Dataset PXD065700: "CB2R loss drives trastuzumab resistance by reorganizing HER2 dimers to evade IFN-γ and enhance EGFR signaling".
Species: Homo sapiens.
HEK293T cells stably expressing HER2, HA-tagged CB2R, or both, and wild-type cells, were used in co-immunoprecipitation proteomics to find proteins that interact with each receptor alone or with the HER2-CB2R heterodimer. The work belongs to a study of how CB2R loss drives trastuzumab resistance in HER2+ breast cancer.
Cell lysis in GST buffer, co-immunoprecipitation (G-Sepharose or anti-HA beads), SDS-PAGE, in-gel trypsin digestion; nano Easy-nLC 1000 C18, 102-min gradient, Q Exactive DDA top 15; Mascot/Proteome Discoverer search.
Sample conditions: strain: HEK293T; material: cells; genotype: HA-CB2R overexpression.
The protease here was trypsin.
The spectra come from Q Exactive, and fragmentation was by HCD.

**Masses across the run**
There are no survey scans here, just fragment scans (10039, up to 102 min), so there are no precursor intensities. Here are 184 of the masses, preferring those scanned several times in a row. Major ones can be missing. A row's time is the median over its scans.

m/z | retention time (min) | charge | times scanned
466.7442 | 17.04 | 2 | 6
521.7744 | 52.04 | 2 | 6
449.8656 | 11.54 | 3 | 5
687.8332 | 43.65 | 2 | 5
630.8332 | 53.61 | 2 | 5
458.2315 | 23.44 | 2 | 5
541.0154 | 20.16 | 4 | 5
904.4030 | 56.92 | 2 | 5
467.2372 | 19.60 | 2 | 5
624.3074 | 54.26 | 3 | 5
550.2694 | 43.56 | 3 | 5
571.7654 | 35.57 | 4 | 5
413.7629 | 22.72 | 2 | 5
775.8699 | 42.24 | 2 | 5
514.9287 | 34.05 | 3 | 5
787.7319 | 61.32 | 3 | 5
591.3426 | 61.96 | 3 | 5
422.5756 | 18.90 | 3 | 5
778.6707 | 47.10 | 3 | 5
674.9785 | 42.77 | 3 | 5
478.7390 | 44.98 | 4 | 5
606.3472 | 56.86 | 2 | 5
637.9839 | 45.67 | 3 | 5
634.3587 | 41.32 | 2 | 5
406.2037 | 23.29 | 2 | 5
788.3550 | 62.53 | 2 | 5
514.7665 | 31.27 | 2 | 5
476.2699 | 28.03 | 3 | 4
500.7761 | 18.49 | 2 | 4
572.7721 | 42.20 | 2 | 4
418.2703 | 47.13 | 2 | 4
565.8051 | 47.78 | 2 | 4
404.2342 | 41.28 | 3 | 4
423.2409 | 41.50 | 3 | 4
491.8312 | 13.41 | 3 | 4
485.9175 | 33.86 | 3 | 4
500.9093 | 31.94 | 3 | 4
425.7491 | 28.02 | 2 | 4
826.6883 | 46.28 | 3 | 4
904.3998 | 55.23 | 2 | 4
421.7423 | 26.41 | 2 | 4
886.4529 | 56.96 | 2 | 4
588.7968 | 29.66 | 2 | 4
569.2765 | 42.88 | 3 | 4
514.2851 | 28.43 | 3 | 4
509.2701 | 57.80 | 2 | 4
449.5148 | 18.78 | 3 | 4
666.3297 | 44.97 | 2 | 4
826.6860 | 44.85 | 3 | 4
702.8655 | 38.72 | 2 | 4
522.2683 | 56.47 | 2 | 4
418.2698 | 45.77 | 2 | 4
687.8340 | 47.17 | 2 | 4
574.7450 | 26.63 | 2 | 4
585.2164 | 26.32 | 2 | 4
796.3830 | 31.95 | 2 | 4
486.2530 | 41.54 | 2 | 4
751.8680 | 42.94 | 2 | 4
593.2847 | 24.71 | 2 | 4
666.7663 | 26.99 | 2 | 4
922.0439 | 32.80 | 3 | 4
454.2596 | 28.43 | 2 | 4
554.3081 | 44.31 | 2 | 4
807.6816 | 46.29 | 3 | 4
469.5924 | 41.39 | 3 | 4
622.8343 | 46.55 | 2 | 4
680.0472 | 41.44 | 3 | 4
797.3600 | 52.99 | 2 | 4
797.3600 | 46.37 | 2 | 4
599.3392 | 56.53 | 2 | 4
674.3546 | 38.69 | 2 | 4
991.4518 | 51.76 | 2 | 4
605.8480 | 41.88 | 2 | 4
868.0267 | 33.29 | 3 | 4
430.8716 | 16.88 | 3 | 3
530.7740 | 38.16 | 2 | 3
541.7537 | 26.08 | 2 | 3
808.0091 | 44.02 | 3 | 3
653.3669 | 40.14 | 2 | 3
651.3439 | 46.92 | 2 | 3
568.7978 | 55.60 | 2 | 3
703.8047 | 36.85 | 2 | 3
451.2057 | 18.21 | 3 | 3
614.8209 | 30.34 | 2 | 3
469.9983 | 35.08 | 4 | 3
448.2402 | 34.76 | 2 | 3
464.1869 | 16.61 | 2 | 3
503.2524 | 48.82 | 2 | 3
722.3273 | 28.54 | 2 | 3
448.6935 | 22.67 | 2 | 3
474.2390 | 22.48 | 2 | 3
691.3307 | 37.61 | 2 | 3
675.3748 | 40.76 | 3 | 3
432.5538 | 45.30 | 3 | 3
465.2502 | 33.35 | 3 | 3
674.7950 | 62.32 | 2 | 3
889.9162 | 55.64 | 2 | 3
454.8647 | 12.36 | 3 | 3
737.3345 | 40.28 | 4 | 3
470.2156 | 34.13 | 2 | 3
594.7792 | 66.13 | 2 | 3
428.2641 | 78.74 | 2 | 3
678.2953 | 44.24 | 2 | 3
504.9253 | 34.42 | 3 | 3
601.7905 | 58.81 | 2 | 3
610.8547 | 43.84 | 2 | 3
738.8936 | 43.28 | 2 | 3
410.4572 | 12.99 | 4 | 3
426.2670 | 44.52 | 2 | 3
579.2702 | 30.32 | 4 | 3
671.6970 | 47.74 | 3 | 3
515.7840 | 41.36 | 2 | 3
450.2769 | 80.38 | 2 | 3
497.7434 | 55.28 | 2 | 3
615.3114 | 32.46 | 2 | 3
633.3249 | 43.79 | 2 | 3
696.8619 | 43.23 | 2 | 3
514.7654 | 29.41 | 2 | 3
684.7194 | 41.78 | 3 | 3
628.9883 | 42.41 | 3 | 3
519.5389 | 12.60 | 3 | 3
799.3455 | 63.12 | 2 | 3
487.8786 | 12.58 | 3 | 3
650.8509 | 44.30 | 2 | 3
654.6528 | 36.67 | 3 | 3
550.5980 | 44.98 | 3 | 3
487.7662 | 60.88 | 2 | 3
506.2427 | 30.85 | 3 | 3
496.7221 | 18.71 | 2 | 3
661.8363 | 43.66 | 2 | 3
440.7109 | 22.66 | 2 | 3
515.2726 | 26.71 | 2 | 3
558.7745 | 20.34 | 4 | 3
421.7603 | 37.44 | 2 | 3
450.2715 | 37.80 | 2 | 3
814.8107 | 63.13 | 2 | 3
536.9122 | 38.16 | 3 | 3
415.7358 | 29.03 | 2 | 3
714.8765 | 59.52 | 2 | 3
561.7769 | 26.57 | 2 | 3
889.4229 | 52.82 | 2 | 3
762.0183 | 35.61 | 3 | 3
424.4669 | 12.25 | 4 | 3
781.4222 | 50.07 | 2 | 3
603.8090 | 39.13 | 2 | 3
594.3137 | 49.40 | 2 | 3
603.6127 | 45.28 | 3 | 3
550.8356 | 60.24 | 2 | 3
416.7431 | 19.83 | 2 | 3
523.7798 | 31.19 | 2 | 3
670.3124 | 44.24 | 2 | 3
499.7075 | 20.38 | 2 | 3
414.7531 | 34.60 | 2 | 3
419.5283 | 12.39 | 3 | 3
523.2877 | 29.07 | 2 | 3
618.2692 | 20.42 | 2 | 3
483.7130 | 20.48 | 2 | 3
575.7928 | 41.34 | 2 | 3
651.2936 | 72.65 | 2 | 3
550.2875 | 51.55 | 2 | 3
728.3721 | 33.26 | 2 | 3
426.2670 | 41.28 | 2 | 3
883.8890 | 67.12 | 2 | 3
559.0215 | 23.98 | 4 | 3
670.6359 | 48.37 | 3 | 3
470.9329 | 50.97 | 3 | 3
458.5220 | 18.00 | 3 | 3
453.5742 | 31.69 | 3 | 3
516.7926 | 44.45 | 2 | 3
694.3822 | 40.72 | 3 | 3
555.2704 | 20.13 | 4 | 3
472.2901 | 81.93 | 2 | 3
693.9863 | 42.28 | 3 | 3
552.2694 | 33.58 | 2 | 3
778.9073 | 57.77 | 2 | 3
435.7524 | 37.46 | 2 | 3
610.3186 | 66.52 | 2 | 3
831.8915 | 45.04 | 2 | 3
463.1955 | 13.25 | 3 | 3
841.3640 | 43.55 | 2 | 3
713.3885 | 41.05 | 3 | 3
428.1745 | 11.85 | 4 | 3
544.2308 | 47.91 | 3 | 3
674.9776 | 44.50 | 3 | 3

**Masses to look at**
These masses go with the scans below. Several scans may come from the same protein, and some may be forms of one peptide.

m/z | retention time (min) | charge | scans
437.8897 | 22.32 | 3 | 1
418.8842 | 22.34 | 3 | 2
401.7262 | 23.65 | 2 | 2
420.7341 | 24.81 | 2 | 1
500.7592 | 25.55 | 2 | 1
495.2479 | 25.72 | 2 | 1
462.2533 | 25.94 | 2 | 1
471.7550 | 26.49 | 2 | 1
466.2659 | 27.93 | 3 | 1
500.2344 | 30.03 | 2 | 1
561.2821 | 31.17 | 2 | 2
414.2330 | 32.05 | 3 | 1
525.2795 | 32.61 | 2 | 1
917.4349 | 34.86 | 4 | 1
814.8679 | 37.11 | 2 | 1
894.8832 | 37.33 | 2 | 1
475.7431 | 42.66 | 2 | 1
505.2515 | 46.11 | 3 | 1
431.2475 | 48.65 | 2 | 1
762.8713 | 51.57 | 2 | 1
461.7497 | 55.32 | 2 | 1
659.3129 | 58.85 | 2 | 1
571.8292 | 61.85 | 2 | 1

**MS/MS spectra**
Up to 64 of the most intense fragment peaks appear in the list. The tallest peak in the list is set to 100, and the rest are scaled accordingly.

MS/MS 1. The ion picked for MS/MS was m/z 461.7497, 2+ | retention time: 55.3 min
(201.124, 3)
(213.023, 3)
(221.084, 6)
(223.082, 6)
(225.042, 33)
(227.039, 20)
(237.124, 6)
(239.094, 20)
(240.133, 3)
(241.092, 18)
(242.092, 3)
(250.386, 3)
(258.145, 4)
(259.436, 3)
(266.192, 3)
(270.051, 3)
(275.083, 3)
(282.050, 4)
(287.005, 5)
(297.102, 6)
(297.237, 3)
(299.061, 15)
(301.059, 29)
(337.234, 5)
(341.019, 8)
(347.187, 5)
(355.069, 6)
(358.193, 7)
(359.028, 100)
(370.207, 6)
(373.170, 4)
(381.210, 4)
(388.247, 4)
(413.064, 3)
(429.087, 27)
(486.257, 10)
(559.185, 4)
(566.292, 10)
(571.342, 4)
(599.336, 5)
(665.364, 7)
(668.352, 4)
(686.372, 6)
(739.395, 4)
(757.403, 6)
Interpretation: KEDLISAF, medium, 80%
From: Ribosome maturation protein SBDS (SBDS, Q9Y3A5), if the peptide is right
Identified fragments:
237.124	y2 +AF
665.364	y6
258.145	b2 +KE
373.170	b3 +D
486.257	b4 +L
599.336	b5 +I
686.372	b6 +S
757.403	b7 +A
240.133	b2-H2O
668.352	b6-H2O
739.395	b7-H2O
370.207	b7-H2O 2+
571.342	a5

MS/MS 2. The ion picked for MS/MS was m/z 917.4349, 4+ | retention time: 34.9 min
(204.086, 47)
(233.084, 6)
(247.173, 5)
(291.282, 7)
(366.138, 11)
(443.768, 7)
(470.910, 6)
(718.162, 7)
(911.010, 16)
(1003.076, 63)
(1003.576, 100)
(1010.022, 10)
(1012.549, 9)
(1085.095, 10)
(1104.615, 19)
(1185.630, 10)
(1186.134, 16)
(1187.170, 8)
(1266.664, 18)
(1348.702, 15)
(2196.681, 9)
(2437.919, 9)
Interpretation: unassigned

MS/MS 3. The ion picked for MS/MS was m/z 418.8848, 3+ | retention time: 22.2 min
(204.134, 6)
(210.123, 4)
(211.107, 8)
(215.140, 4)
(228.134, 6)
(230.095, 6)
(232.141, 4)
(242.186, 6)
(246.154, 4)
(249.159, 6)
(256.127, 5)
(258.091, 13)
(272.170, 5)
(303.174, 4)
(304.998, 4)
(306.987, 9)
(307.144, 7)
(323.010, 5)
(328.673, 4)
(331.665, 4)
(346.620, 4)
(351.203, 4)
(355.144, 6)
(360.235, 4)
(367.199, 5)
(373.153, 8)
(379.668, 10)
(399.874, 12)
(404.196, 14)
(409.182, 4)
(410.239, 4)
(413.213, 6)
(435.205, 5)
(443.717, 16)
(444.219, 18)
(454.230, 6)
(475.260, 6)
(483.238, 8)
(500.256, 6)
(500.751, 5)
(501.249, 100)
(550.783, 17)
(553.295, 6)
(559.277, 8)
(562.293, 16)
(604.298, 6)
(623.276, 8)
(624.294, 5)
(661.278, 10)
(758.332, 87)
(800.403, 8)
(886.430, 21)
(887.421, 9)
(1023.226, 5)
Interpretation: GPTIKPC[Carbamidomethyl]PPC[Carbamidomethyl]K, high, 99%
Identified fragments:
307.144	y2 +C[Carbamidomethyl]K
404.196	y3 +P
501.249	y4 +P
661.278	y5 +C[Carbamidomethyl]
758.332	y6 +P
379.668	y6 2+
886.430	y7 +K
443.717	y7 2+
500.256	y8 2+ +I
550.783	y9 2+ +T
399.874	y10 3+ +P
256.127	b3 +GPT
249.159	b5 2+ +IK
483.238	y4-H2O
435.205	y7-NH3 2+
351.203	b4-H2O
228.134	a3
413.213	prec-NH3 3+
215.140	int. TI
230.095	int. PC[Carbamidomethyl]-CO
242.186	int. IK
258.091	int. PC[Carbamidomethyl]
355.144	int. PC[Carbamidomethyl]P
444.219	y7 2+ isotope

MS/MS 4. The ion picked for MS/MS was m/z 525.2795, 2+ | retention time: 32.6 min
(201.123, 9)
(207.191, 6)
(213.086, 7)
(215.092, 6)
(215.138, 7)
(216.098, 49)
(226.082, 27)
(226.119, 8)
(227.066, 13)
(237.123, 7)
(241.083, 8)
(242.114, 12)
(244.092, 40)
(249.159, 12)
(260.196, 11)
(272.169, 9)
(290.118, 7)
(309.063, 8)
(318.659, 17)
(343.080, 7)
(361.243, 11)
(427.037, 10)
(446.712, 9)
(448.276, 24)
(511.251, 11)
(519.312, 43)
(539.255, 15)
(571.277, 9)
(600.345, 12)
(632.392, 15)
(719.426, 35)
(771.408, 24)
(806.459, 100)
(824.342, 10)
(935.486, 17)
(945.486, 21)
Interpretation: NESSLASTLK, high, 99%
From: Vacuolar ATPase assembly integral membrane protein VMA21 (VMA21, Q3ZAQ7)
Identified fragments:
260.196	y2 +LK
361.243	y3 +T
448.276	y4 +S
519.312	y5 +A
632.392	y6 +L
719.426	y7 +S
806.459	y8 +S
244.092	b2 +NE
226.082	b2-H2O
227.066	b2-NH3
216.098	a2
201.123	int. SL
215.138	int. TL

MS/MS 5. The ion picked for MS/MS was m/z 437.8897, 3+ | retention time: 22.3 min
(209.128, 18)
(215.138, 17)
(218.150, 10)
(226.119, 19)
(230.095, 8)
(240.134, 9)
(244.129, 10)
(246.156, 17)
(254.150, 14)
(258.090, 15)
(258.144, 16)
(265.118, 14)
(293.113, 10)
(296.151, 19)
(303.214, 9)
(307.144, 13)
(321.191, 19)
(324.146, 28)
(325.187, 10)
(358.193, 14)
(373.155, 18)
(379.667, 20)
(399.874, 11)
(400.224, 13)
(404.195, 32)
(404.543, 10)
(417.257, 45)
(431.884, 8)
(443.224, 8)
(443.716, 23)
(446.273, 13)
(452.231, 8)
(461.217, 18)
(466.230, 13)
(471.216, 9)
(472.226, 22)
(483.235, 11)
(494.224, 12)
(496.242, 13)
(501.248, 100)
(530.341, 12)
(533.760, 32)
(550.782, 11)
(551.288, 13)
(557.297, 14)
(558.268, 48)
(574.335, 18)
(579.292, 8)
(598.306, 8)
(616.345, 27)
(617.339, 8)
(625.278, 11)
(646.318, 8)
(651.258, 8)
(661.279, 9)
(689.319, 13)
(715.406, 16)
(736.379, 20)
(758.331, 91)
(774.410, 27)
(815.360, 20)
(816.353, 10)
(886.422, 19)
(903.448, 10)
Relative to scan 3, this peptide measures about 57.01 Da heavier. Shared peaks include that scan's y4, y5, y6, y6 2+, y7, y7 2+, y9 2+ and y10 3+.
Interpretation: [Carbamidomethyl]-GPTIKPC[Carbamidomethyl]PPC[Carbamidomethyl]K, medium, 70%
Identified fragments:
307.144	y2 +C[Carbamidomethyl]K
404.195	y3 +P
501.248	y4 +P
661.279	y5 +C[Carbamidomethyl]
758.331	y6 +P
379.667	y6 2+
886.422	y7 +K
443.716	y7 2+
550.782	y9 2+ +TI
399.874	y10 3+ +P
483.235	y4-H2O
431.884	prec-H2O 3+
551.288	y9 2+ isotope

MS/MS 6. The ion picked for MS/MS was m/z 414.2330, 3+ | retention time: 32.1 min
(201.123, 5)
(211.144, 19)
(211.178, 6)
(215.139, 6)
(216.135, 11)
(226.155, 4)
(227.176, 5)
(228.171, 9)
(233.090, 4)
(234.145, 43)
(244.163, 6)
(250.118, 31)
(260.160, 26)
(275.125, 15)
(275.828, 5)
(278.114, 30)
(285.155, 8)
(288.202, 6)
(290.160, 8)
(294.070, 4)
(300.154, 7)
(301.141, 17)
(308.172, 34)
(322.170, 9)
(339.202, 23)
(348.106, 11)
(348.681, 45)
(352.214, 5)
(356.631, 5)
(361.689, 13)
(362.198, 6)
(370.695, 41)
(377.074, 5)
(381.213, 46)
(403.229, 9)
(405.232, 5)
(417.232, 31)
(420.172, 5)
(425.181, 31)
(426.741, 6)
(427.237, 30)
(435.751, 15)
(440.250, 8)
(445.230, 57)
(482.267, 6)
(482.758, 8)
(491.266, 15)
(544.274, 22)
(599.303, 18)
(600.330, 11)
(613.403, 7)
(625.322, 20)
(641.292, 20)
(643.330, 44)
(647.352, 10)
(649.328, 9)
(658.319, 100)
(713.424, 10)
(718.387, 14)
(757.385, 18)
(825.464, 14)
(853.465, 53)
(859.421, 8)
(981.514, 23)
Interpretation: GIHHPTPIQIQ, high, 99%
From: Probable ATP-dependent RNA helicase DDX41 (DDX41, Q9UJV9)
Identified fragments:
260.160	y2 +IQ
308.172	b3 +GIH
445.230	b4 +H
643.330	b6 +PT
322.170	b6 2+
370.695	b7 2+ +P
853.465	b8 +I
427.237	b8 2+
491.266	b9 2+ +Q
290.160	b3-H2O
625.322	b6-H2O
361.689	b7-H2O 2+
417.232	a4
339.202	int. PIQ
440.250	int. TPIQ

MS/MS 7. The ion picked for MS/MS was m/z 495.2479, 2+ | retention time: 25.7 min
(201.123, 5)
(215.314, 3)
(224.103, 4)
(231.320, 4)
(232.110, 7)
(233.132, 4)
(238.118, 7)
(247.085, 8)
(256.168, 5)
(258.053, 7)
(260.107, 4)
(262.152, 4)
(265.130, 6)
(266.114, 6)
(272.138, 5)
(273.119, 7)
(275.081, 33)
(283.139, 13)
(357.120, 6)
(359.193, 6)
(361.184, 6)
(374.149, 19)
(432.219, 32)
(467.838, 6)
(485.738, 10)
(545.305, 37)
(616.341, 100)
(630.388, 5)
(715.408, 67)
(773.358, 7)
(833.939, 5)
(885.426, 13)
Interpretation: NC[Carbamidomethyl]VAIAADR, high, 99%
From: Proteasome subunit beta type-3 (PSMB3, P49720)
Identified fragments:
361.184	y3 +ADR
432.219	y4 +A
545.305	y5 +I
616.341	y6 +A
715.408	y7 +V
275.081	b2 +NC[Carbamidomethyl]
374.149	b3 +V
272.138	y2-H2O
273.119	y2-NH3
258.053	b2-NH3
357.120	b3-NH3
247.085	a2
232.110	int. C[Carbamidomethyl]V-CO
256.168	int. AIA
260.107	int. C[Carbamidomethyl]V

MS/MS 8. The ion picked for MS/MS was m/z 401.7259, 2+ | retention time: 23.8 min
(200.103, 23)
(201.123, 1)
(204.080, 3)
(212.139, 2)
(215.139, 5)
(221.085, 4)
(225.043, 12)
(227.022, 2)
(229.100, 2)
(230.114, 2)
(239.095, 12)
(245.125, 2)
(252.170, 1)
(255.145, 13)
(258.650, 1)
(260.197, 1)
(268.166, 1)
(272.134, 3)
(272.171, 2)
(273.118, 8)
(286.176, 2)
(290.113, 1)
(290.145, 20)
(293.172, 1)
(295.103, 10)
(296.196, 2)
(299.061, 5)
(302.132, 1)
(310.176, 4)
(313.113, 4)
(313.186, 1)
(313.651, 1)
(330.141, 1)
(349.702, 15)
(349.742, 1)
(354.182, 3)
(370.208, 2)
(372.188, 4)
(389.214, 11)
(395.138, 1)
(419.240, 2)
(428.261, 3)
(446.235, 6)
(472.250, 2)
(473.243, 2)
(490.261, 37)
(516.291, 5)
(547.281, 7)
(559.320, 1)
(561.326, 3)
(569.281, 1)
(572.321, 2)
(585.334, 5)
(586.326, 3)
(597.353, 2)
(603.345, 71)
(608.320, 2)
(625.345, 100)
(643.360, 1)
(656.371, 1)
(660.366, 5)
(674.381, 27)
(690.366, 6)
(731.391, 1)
Interpretation: AQLTVDR, high, 99%
From: Immunoglobulin superfamily member 22 (IGSF22, Q8N9C0)
Identified fragments:
290.145	y2 +DR
389.214	y3 +V
490.261	y4 +T
603.345	y5 +L
200.103	b2 +AQ
313.186	b3 +L
272.134	y2-H2O
273.118	y2-NH3
372.188	y3-NH3
472.250	y4-H2O
585.334	y5-H2O
293.172	y5-H2O 2+

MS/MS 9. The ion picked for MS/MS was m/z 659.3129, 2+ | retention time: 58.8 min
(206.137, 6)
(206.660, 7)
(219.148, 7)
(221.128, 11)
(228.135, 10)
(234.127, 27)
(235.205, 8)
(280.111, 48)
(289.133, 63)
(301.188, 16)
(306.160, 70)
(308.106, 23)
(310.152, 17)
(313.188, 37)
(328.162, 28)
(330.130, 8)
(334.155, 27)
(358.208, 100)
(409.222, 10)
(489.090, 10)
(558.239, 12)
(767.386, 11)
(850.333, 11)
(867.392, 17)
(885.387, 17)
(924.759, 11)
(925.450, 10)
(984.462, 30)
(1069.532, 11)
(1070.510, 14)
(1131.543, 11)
Interpretation: none found

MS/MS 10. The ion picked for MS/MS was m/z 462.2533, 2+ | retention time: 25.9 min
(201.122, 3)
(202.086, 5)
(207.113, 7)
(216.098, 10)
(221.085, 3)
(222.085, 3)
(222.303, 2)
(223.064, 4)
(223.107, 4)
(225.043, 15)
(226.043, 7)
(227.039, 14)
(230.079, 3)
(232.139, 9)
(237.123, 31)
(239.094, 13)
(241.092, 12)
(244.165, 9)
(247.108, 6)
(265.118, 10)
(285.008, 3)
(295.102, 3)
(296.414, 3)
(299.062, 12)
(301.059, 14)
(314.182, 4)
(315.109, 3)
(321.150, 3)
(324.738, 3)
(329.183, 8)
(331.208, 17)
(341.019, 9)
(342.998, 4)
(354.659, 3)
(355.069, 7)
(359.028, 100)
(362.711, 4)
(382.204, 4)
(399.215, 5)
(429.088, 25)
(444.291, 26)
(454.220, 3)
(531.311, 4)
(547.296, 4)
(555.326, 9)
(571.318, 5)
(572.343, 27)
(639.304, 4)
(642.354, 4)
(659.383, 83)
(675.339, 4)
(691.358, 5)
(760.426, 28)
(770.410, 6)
Interpretation: YTSQIVGR, high, 99%
From: COP9 signalosome complex subunit 3 (COPS3, Q9UNS2)
Identified fragments:
232.139	y2 +GR
331.208	y3 +V
444.291	y4 +I
572.343	y5 +Q
659.383	y6 +S
760.426	y7 +T
265.118	b2 +YT
314.182	y3-NH3
555.326	y5-NH3
642.354	y6-NH3
247.108	b2-H2O
675.339	b6-NH3
237.123	a2
216.098	int. SQ
329.183	int. SQI

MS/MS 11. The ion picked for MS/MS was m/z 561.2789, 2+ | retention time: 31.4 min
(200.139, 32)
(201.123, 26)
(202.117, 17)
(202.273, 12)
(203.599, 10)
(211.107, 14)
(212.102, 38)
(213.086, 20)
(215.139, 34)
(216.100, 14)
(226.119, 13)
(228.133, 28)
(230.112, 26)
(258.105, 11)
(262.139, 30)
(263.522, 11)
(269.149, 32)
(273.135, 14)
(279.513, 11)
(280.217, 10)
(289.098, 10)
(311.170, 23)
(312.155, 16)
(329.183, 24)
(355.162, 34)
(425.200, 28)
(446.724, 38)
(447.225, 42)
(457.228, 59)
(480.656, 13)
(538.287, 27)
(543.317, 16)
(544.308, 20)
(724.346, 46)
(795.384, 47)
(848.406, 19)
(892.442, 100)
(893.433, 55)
Interpretation: QTPAGELYDK, high, 99%
From: Stalled ribosome sensor GCN1 (GCN1, Q92616)
Identified fragments:
262.139	y2 +DK
425.200	y3 +Y
538.287	y4 +L
724.346	y6 +GE
795.384	y7 +A
892.442	y8 +P
446.724	y8 2+
230.112	b2 +QT
212.102	b2-H2O
213.086	b2-NH3
202.117	a2
226.119	int. PAG
258.105	int. AGE
355.162	int. PAGE
447.225	y8 2+ isotope

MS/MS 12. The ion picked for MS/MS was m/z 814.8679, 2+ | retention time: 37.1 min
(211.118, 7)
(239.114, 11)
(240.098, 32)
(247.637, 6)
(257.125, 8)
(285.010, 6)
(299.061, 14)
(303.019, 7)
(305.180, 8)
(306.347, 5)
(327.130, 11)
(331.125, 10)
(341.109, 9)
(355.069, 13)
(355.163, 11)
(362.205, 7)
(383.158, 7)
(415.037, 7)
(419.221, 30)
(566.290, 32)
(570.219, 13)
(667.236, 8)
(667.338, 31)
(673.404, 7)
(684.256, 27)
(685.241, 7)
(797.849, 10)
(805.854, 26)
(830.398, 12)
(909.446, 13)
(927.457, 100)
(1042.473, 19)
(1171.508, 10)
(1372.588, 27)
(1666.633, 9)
Interpretation: QQSNEDPYTFGGGTK, high, 99%
Identified fragments:
305.180	y3 +GTK
362.205	y4 +G
419.221	y5 +G
566.290	y6 +F
667.338	y7 +T
830.398	y8 +Y
927.457	y9 +P
1042.473	y10 +D
1171.508	y11 +E
1372.588	y13 +SN
257.125	b2 +QQ
909.446	y9-H2O
239.114	b2-H2O
240.098	b2-NH3
327.130	b3-NH3
570.219	b5-NH3
684.256	b6-H2O
685.241	b6-NH3
805.854	prec-H2O 2+
331.125	int. SNE

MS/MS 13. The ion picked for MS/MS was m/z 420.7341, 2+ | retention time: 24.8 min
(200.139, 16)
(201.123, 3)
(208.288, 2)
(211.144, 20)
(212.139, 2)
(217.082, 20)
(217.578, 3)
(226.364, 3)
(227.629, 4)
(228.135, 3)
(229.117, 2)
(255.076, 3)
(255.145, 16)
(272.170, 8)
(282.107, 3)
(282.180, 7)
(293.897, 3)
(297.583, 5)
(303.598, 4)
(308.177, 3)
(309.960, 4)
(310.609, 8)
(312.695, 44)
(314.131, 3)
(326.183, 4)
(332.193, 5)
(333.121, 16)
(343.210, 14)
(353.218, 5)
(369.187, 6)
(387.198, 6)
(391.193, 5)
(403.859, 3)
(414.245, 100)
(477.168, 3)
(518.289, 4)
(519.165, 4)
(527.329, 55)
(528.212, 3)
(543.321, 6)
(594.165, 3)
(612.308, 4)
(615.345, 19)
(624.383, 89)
Interpretation: SEPLAAPR, high, 99%
From: Ubiquitin-like modifier-activating enzyme 1 (UBA1, P22314)
Identified fragments:
272.170	y2 +PR
343.210	y3 +A
414.245	y4 +A
527.329	y5 +L
624.383	y6 +P
312.695	y6 2+
217.082	b2 +SE
314.131	b3 +P
255.145	y2-NH3
326.183	y3-NH3
211.144	int. PL
282.180	int. PLA
353.218	int. PLAA

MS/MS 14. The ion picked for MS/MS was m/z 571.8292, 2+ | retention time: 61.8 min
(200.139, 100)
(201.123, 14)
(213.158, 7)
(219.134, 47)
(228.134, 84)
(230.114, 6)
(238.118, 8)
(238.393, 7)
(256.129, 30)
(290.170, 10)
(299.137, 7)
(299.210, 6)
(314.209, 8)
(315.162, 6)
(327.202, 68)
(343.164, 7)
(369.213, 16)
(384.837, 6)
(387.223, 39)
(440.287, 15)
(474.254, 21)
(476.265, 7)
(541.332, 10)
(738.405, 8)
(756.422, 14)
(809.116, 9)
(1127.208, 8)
Interpretation: NIVLTQSPASL, high, 99%
Identified fragments:
219.134	y2 +SL
290.170	y3 +A
387.223	y4 +P
474.254	y5 +S
228.134	b2 +NI
327.202	b3 +V
440.287	b4 +L
541.332	b5 +T
756.422	b7 +QS
201.123	y2-H2O
369.213	y4-H2O
738.405	b7-H2O
200.139	a2
299.210	a3
213.158	int. IV
230.114	int. TQ
238.118	int. SPA-H2O
256.129	int. SPA
314.209	int. VLT

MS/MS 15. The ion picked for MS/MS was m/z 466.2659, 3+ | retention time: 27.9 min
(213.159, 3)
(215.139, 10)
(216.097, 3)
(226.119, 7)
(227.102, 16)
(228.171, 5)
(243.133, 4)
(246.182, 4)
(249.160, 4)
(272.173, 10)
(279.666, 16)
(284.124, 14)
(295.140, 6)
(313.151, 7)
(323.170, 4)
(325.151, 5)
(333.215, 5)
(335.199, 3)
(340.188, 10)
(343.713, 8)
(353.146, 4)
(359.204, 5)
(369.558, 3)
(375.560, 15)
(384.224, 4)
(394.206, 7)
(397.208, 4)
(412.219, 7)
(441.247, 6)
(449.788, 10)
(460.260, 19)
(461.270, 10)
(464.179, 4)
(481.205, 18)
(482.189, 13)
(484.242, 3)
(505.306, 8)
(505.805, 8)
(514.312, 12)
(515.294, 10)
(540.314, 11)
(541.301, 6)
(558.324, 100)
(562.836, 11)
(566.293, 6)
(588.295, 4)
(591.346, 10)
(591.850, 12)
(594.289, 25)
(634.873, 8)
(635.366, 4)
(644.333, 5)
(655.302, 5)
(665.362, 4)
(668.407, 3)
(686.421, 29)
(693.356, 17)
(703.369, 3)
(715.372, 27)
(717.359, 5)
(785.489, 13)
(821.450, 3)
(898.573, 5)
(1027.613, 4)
Interpretation: QSGPELVKPGASVK, high, 99%
Identified fragments:
246.182	y2 +VK
333.215	y3 +S
461.270	y5 +GA
558.324	y6 +P
279.666	y6 2+
686.421	y7 +K
343.713	y7 2+
785.489	y8 +V
898.573	y9 +L
449.788	y9 2+
1027.613	y10 +E
514.312	y10 2+
562.836	y11 2+ +P
375.560	y11 3+
591.346	y12 2+ +G
216.097	b2 +QS
228.171	y2-H2O
540.314	y6-H2O
541.301	y6-NH3
668.407	y7-H2O
335.199	y7-NH3 2+
505.306	y10-H2O 2+
353.146	b4-NH3
481.205	b5-H2O
482.189	b5-NH3
594.289	b6-H2O
693.356	b7-H2O
821.450	b8-H2O
460.260	prec-H2O 3+
213.159	int. LV
215.139	int. EL-CO
226.119	int. PGA
227.102	int. PE
243.133	int. EL
284.124	int. GPE
313.151	int. PGAS
340.188	int. PEL
397.208	int. GPEL
412.219	int. PGASV
505.805	y10-H2O 2+ isotope
591.850	y12 2+ isotope

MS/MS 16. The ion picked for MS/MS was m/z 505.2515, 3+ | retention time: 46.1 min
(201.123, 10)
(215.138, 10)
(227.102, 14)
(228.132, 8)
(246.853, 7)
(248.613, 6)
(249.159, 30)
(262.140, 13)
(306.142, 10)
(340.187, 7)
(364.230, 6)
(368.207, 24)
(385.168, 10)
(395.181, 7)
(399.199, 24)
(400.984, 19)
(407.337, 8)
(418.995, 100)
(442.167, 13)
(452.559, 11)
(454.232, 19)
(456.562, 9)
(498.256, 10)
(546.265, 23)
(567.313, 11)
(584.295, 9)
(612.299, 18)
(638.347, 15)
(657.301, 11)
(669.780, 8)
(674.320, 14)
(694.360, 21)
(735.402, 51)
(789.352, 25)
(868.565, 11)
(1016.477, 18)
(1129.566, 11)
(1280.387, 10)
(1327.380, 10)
Interpretation: [Carbamidomethyl]-TPELNLDQFHDK, medium, 70%
From: Calnexin (CANX, P27824), if the peptide is right
Identified fragments:
262.140	y2 +DK
399.199	y3 +H
546.265	y4 +F
674.320	y5 +Q
789.352	y6 +D
395.181	y6 2+
1016.477	y8 +NL
1129.566	y9 +L
452.559	y11 3+ +PE
385.168	b3 +[Carbamidomethyl]-TPE
498.256	b4 +L
612.299	b5 +N
657.301	y5-NH3
228.132	a2
340.187	int. PEL
454.232	int. PELN
567.313	int. PELNL

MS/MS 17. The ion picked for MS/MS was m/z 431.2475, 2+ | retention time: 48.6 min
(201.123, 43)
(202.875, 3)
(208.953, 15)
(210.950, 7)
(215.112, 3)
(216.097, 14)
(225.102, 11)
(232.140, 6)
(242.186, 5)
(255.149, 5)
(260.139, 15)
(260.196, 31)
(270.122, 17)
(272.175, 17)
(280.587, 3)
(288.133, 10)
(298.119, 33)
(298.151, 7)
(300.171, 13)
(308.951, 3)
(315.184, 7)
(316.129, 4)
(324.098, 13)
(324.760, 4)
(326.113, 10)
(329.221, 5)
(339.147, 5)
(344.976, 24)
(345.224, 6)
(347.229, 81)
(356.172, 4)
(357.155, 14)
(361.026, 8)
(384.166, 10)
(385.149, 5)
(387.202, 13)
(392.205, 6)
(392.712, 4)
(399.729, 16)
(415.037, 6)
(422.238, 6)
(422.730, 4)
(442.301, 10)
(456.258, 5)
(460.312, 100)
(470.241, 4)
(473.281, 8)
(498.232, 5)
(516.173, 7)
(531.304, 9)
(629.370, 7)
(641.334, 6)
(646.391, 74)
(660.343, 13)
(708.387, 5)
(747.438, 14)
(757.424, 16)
Interpretation: NTWISLK, high, 99%
From: Bifunctional phosphoribosylaminoimidazole carboxylase/phosphoribosylaminoimidazole succinocarboxamide synthetase (PAICS, P22234)
Identified fragments:
260.196	y2 +LK
347.229	y3 +S
460.312	y4 +I
646.391	y5 +W
747.438	y6 +T
216.097	b2 +NT
242.186	y2-H2O
329.221	y3-H2O
442.301	y4-H2O
629.370	y5-NH3
315.184	y5-NH3 2+
384.166	b3-H2O
385.149	b3-NH3
498.232	b4-NH3
422.238	prec-H2O 2+
422.730	prec-NH3 2+
201.123	int. IS
260.139	int. TW-CO
270.122	int. TW-H2O
272.175	int. WI-CO
288.133	int. TW
300.171	int. WI
387.202	int. WIS

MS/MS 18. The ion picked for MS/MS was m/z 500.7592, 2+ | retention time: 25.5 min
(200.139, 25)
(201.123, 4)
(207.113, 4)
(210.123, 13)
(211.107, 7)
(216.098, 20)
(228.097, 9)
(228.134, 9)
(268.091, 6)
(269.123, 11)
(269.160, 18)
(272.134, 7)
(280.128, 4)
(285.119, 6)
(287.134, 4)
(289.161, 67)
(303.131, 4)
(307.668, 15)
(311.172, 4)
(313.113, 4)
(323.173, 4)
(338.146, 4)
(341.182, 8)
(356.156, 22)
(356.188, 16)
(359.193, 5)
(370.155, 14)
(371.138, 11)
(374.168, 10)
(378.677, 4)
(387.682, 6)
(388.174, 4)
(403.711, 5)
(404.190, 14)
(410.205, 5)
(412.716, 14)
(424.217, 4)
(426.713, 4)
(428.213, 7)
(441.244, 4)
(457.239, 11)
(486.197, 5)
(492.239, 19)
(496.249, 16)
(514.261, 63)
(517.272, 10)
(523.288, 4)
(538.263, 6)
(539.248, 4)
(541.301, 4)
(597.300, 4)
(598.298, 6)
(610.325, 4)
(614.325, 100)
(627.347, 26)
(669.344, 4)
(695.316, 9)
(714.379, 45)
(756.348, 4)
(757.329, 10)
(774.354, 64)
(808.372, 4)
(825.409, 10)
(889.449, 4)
Interpretation: ASQSIGTSIH, high, 99%
Identified fragments:
269.160	y2 +IH
356.188	y3 +S
457.239	y4 +T
514.261	y5 +G
627.347	y6 +I
714.379	y7 +S
287.134	b3 +ASQ
374.168	b4 +S
496.249	y5-H2O
825.409	y8-NH3
412.716	y8-H2O 2+
269.123	b3-H2O
356.156	b4-H2O
492.239	prec-NH3 2+
285.119	int. SQS-H2O
303.131	int. SQS
359.193	int. SIGT

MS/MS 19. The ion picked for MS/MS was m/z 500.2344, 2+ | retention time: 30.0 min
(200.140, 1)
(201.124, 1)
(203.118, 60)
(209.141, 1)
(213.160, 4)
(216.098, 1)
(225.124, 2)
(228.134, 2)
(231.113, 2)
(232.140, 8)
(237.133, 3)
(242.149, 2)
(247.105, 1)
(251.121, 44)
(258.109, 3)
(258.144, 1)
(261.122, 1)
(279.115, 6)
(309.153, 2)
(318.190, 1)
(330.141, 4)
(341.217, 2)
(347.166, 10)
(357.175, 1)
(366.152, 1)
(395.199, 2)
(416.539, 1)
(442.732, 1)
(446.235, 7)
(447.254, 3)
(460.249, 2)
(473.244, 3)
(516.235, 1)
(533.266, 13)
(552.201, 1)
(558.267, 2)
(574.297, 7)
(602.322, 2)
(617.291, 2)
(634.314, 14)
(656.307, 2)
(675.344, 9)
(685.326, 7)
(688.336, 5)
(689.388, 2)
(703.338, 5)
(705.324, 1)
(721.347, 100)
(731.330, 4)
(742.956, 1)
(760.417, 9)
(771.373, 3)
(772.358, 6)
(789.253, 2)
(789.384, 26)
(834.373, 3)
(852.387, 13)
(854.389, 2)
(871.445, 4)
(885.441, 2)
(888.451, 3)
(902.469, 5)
Interpretation: FMSTSVGDR, high, 99%
Identified fragments:
347.166	y3 +GDR
446.235	y4 +V
533.266	y5 +S
634.314	y6 +T
721.347	y7 +S
852.387	y8 +M
279.115	b2 +FM
330.141	y3-NH3
516.235	y5-NH3
617.291	y6-NH3
703.338	y7-H2O
834.373	y8-H2O
251.121	a2

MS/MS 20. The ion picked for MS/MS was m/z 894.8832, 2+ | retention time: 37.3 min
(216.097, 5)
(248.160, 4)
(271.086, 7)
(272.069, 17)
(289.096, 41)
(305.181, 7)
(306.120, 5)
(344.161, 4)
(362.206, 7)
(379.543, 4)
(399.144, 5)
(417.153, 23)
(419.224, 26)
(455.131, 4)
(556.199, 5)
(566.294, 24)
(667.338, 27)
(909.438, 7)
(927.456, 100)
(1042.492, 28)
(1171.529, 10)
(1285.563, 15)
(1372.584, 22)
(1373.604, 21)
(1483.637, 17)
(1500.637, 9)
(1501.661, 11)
Against scan 12, the neutral mass is about 160.03 Da heavier. Shared peaks include that scan's y4, y5, y6, y7, y9, y10, y11 and y13. Shifted by that mass: that scan's b2 to 417.153 (b3 here).
Interpretation: C[Carbamidomethyl]QQSNEDPYTFGGGTK, high, 99%
Identified fragments:
248.160	y2 +TK
305.181	y3 +G
362.206	y4 +G
419.224	y5 +G
566.294	y6 +F
667.338	y7 +T
927.456	y9 +PY
1042.492	y10 +D
1171.529	y11 +E
1285.563	y12 +N
1372.584	y13 +S
1500.637	y14 +Q
289.096	b2 +C[Carbamidomethyl]Q
417.153	b3 +Q
909.438	y9-H2O
1483.637	y14-NH3
271.086	b2-H2O
272.069	b2-NH3
399.144	b3-H2O
216.097	int. QS

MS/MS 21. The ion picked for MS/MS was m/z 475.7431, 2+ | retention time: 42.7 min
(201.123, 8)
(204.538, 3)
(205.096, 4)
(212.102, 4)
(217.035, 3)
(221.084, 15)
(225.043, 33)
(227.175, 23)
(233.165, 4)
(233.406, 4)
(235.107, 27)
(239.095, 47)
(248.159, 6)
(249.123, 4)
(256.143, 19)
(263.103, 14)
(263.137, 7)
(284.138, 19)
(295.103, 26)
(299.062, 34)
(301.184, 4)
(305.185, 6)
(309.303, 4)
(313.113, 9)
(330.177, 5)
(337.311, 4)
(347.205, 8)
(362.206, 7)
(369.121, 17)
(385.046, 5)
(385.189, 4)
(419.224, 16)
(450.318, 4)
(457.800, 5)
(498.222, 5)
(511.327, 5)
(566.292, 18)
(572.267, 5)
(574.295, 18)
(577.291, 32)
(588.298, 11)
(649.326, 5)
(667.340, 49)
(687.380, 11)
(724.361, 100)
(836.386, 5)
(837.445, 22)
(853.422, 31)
Interpretation: PWTFGGGTK, high, 99%
Identified fragments:
248.159	y2 +TK
305.185	y3 +G
362.206	y4 +G
419.224	y5 +G
566.292	y6 +F
667.340	y7 +T
853.422	y8 +W
284.138	b2 +PW
385.189	b3 +T
649.326	y7-H2O
836.386	y8-NH3
256.143	a2

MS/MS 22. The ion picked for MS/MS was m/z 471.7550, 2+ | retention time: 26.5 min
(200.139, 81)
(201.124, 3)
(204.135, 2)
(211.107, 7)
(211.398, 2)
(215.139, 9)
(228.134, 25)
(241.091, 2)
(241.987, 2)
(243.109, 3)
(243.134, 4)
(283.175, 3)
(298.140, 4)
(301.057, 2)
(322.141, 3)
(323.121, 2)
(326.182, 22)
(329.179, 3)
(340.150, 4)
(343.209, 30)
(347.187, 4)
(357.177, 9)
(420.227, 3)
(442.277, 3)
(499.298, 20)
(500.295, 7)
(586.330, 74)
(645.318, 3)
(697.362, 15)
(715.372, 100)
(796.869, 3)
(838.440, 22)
Interpretation: NLESGVPAR, high, 99%
Identified fragments:
343.209	y3 +PAR
442.277	y4 +V
499.298	y5 +G
586.330	y6 +S
715.372	y7 +E
228.134	b2 +NL
357.177	b3 +E
326.182	y3-NH3
211.107	b2-NH3
340.150	b3-NH3
200.139	a2
329.179	a3
215.139	int. LE-CO
243.134	int. LE

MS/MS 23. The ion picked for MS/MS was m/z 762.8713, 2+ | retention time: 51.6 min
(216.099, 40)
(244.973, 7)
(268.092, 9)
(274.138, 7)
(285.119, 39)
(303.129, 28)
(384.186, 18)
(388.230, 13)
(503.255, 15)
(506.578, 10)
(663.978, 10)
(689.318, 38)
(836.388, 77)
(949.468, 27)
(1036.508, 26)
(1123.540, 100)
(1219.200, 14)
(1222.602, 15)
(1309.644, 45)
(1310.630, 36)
Interpretation: SQSVSSLFGEDNVR, high, 99%
From: BRI3-binding protein (BRI3BP, Q8WY22)
Identified fragments:
388.230	y3 +NVR
503.255	y4 +D
689.318	y6 +GE
836.388	y7 +F
949.468	y8 +L
1036.508	y9 +S
1123.540	y10 +S
1222.602	y11 +V
1309.644	y12 +S
216.099	b2 +SQ
303.129	b3 +S
285.119	b3-H2O
384.186	b4-H2O
274.138	int. SVS

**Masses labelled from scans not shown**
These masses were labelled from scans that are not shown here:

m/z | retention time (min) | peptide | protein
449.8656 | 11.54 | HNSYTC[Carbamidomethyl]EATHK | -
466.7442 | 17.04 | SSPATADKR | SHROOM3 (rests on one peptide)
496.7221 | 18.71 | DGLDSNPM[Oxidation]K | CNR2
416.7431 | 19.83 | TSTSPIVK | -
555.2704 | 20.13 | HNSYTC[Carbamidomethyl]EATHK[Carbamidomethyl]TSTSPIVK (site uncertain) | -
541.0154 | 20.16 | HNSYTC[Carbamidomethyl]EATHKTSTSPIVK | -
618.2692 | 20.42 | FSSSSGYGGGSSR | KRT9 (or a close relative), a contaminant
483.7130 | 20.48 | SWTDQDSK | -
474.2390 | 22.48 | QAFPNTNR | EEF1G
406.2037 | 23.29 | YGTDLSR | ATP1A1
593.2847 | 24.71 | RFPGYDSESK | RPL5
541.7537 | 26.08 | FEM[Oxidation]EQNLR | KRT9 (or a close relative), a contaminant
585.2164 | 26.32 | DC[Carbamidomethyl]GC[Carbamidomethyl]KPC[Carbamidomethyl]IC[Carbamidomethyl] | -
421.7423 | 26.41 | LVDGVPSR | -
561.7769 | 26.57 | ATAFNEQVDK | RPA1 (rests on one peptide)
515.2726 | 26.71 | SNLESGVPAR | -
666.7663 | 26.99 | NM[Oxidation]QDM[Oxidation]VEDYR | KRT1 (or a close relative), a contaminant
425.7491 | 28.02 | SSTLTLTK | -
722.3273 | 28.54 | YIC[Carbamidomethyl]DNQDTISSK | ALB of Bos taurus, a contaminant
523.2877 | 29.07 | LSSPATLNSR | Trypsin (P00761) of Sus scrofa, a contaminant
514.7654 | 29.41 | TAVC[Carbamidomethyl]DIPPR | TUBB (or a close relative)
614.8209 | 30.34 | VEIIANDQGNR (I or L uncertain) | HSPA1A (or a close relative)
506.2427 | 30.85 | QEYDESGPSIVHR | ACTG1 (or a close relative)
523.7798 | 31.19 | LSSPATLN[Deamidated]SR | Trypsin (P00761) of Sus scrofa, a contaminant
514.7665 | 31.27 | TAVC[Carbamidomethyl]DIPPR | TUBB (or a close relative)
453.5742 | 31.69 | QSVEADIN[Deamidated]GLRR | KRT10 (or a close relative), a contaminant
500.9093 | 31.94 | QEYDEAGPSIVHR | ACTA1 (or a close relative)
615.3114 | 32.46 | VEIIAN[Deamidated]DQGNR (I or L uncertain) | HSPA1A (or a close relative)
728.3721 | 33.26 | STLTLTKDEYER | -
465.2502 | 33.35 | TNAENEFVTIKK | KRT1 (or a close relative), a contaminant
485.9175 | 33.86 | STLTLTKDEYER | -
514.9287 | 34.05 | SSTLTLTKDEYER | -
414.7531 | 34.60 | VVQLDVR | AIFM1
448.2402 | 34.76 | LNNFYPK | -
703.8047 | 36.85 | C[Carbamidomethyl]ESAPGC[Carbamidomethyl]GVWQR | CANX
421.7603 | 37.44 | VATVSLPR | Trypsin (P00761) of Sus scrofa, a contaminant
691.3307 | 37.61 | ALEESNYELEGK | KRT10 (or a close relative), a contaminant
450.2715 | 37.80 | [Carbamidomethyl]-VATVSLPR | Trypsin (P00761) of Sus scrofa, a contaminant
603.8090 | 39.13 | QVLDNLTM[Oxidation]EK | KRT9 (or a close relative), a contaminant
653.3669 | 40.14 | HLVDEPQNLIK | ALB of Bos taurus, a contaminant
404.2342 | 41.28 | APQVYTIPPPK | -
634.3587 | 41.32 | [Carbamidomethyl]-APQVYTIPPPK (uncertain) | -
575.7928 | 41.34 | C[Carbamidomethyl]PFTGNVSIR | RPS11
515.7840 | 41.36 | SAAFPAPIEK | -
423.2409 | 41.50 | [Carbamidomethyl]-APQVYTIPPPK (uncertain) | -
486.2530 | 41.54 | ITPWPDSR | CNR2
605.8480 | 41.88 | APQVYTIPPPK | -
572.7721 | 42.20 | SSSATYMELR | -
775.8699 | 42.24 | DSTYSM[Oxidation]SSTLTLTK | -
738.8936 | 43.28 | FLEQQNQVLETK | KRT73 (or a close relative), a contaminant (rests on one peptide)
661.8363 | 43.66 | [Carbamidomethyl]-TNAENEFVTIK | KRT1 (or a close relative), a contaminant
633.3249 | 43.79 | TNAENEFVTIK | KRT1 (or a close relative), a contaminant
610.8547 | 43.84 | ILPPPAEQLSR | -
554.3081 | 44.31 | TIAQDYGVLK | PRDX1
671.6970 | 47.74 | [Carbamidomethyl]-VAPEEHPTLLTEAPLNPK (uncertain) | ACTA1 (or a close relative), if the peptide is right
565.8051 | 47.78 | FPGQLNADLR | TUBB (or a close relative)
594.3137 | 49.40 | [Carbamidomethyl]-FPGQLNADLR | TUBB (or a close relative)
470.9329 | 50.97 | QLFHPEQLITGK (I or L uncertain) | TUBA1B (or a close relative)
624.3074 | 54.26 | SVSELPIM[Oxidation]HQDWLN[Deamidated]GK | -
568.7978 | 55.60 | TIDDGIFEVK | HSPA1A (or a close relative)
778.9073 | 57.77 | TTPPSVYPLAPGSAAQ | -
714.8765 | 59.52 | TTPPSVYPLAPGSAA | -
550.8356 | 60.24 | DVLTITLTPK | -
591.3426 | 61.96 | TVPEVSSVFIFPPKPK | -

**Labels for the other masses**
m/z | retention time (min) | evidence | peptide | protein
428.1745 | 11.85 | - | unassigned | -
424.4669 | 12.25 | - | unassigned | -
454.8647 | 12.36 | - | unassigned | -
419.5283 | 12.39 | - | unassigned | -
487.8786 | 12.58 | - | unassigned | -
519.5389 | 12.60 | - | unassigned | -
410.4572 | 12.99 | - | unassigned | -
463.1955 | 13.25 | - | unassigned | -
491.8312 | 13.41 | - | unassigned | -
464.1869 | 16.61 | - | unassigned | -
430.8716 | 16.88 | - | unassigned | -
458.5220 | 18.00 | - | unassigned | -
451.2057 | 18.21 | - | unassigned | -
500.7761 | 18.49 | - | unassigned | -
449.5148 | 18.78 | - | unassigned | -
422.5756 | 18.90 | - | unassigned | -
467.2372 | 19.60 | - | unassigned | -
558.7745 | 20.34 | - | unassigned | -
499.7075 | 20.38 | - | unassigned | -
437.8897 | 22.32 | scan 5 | [Carbamidomethyl]-GPTIKPC[Carbamidomethyl]PPC[Carbamidomethyl]K (uncertain) | -
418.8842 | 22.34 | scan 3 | GPTIKPC[Carbamidomethyl]PPC[Carbamidomethyl]K | -
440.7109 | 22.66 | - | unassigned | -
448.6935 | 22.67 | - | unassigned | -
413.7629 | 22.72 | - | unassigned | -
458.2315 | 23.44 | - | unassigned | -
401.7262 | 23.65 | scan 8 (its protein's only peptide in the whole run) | AQLTVDR | IGSF22 (rests on one peptide)
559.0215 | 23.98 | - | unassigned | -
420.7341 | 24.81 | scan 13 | SEPLAAPR | UBA1
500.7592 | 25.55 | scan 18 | ASQSIGTSIH | -
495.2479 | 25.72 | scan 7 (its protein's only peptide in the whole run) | NC[Carbamidomethyl]VAIAADR | PSMB3 (rests on one peptide)
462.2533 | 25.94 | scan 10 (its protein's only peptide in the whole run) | YTSQIVGR | COPS3 (rests on one peptide)
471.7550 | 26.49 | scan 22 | NLESGVPAR | -
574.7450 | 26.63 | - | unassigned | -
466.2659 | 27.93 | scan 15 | QSGPELVKPGASVK | -
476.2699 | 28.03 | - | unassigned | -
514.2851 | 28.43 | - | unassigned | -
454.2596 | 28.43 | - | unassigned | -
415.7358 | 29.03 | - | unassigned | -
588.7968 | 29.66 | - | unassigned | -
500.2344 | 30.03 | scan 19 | FMSTSVGDR | -
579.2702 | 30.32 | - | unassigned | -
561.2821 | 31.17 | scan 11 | QTPAGELYDK | GCN1
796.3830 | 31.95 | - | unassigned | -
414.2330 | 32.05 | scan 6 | GIHHPTPIQIQ | DDX41
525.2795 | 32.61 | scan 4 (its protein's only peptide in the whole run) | NESSLASTLK | VMA21 (rests on one peptide)
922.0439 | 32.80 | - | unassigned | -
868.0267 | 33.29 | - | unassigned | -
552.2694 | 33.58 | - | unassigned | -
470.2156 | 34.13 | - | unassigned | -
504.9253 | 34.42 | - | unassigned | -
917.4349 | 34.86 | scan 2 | unassigned | -
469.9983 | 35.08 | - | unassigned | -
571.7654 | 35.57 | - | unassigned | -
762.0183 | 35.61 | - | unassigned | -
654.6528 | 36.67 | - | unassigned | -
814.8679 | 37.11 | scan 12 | QQSNEDPYTFGGGTK | -
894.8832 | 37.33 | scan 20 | C[Carbamidomethyl]QQSNEDPYTFGGGTK | -
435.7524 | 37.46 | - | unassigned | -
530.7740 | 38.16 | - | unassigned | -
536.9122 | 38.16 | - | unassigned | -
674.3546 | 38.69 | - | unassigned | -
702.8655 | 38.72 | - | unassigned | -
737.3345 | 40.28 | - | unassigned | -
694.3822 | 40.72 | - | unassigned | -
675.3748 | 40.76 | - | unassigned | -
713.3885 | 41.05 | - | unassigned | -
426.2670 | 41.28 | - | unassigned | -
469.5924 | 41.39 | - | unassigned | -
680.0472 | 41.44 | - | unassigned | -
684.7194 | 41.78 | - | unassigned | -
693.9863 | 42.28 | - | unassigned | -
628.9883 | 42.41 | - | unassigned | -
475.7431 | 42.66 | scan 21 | PWTFGGGTK | -
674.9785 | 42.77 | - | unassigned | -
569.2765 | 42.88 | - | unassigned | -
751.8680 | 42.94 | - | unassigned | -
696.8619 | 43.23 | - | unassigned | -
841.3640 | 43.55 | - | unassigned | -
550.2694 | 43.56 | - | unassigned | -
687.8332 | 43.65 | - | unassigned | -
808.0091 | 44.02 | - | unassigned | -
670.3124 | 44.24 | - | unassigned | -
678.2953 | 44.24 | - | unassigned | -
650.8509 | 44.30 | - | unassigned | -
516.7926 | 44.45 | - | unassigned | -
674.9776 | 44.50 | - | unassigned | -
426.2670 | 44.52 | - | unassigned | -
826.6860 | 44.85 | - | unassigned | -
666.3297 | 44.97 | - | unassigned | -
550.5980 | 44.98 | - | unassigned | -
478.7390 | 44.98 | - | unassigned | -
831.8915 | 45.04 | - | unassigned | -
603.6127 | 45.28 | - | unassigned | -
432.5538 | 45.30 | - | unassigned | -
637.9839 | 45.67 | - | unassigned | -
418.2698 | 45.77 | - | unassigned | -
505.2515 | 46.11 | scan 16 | [Carbamidomethyl]-TPELNLDQFHDK (uncertain) | CANX, if the peptide is right
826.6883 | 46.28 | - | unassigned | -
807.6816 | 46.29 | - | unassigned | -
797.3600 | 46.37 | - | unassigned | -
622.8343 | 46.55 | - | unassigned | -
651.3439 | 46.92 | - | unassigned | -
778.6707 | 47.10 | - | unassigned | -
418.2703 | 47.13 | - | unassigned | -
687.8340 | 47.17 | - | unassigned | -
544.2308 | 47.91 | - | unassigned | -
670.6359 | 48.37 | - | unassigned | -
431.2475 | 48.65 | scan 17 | NTWISLK | PAICS
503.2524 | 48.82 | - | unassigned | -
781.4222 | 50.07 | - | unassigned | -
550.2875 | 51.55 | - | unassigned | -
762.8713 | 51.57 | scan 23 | SQSVSSLFGEDNVR | BRI3BP
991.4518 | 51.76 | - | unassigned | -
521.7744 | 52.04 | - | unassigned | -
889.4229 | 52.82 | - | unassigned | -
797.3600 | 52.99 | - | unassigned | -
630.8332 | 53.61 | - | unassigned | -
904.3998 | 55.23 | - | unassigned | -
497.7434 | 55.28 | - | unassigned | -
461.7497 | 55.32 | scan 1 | KEDLISAF (uncertain) | SBDS, if the peptide is right
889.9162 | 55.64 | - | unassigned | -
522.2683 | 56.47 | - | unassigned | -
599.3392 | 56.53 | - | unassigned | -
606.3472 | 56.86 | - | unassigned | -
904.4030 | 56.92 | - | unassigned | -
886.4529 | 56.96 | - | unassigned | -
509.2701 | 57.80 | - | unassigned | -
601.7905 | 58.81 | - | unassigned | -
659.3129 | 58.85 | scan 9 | unassigned | -
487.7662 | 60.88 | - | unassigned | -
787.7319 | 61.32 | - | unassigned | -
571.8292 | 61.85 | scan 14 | NIVLTQSPASL | -
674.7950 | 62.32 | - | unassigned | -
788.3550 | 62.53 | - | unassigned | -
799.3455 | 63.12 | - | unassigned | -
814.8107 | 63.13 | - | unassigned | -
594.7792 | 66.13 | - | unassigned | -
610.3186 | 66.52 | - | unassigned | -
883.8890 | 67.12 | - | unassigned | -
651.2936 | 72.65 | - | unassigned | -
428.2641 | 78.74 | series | likely a PEG-type polymer or detergent, in a series with steps of C2H4O | -
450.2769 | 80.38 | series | likely a PEG-type polymer or detergent, in a series with steps of C2H4O | -
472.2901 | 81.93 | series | likely a PEG-type polymer or detergent, in a series with steps of C2H4O | -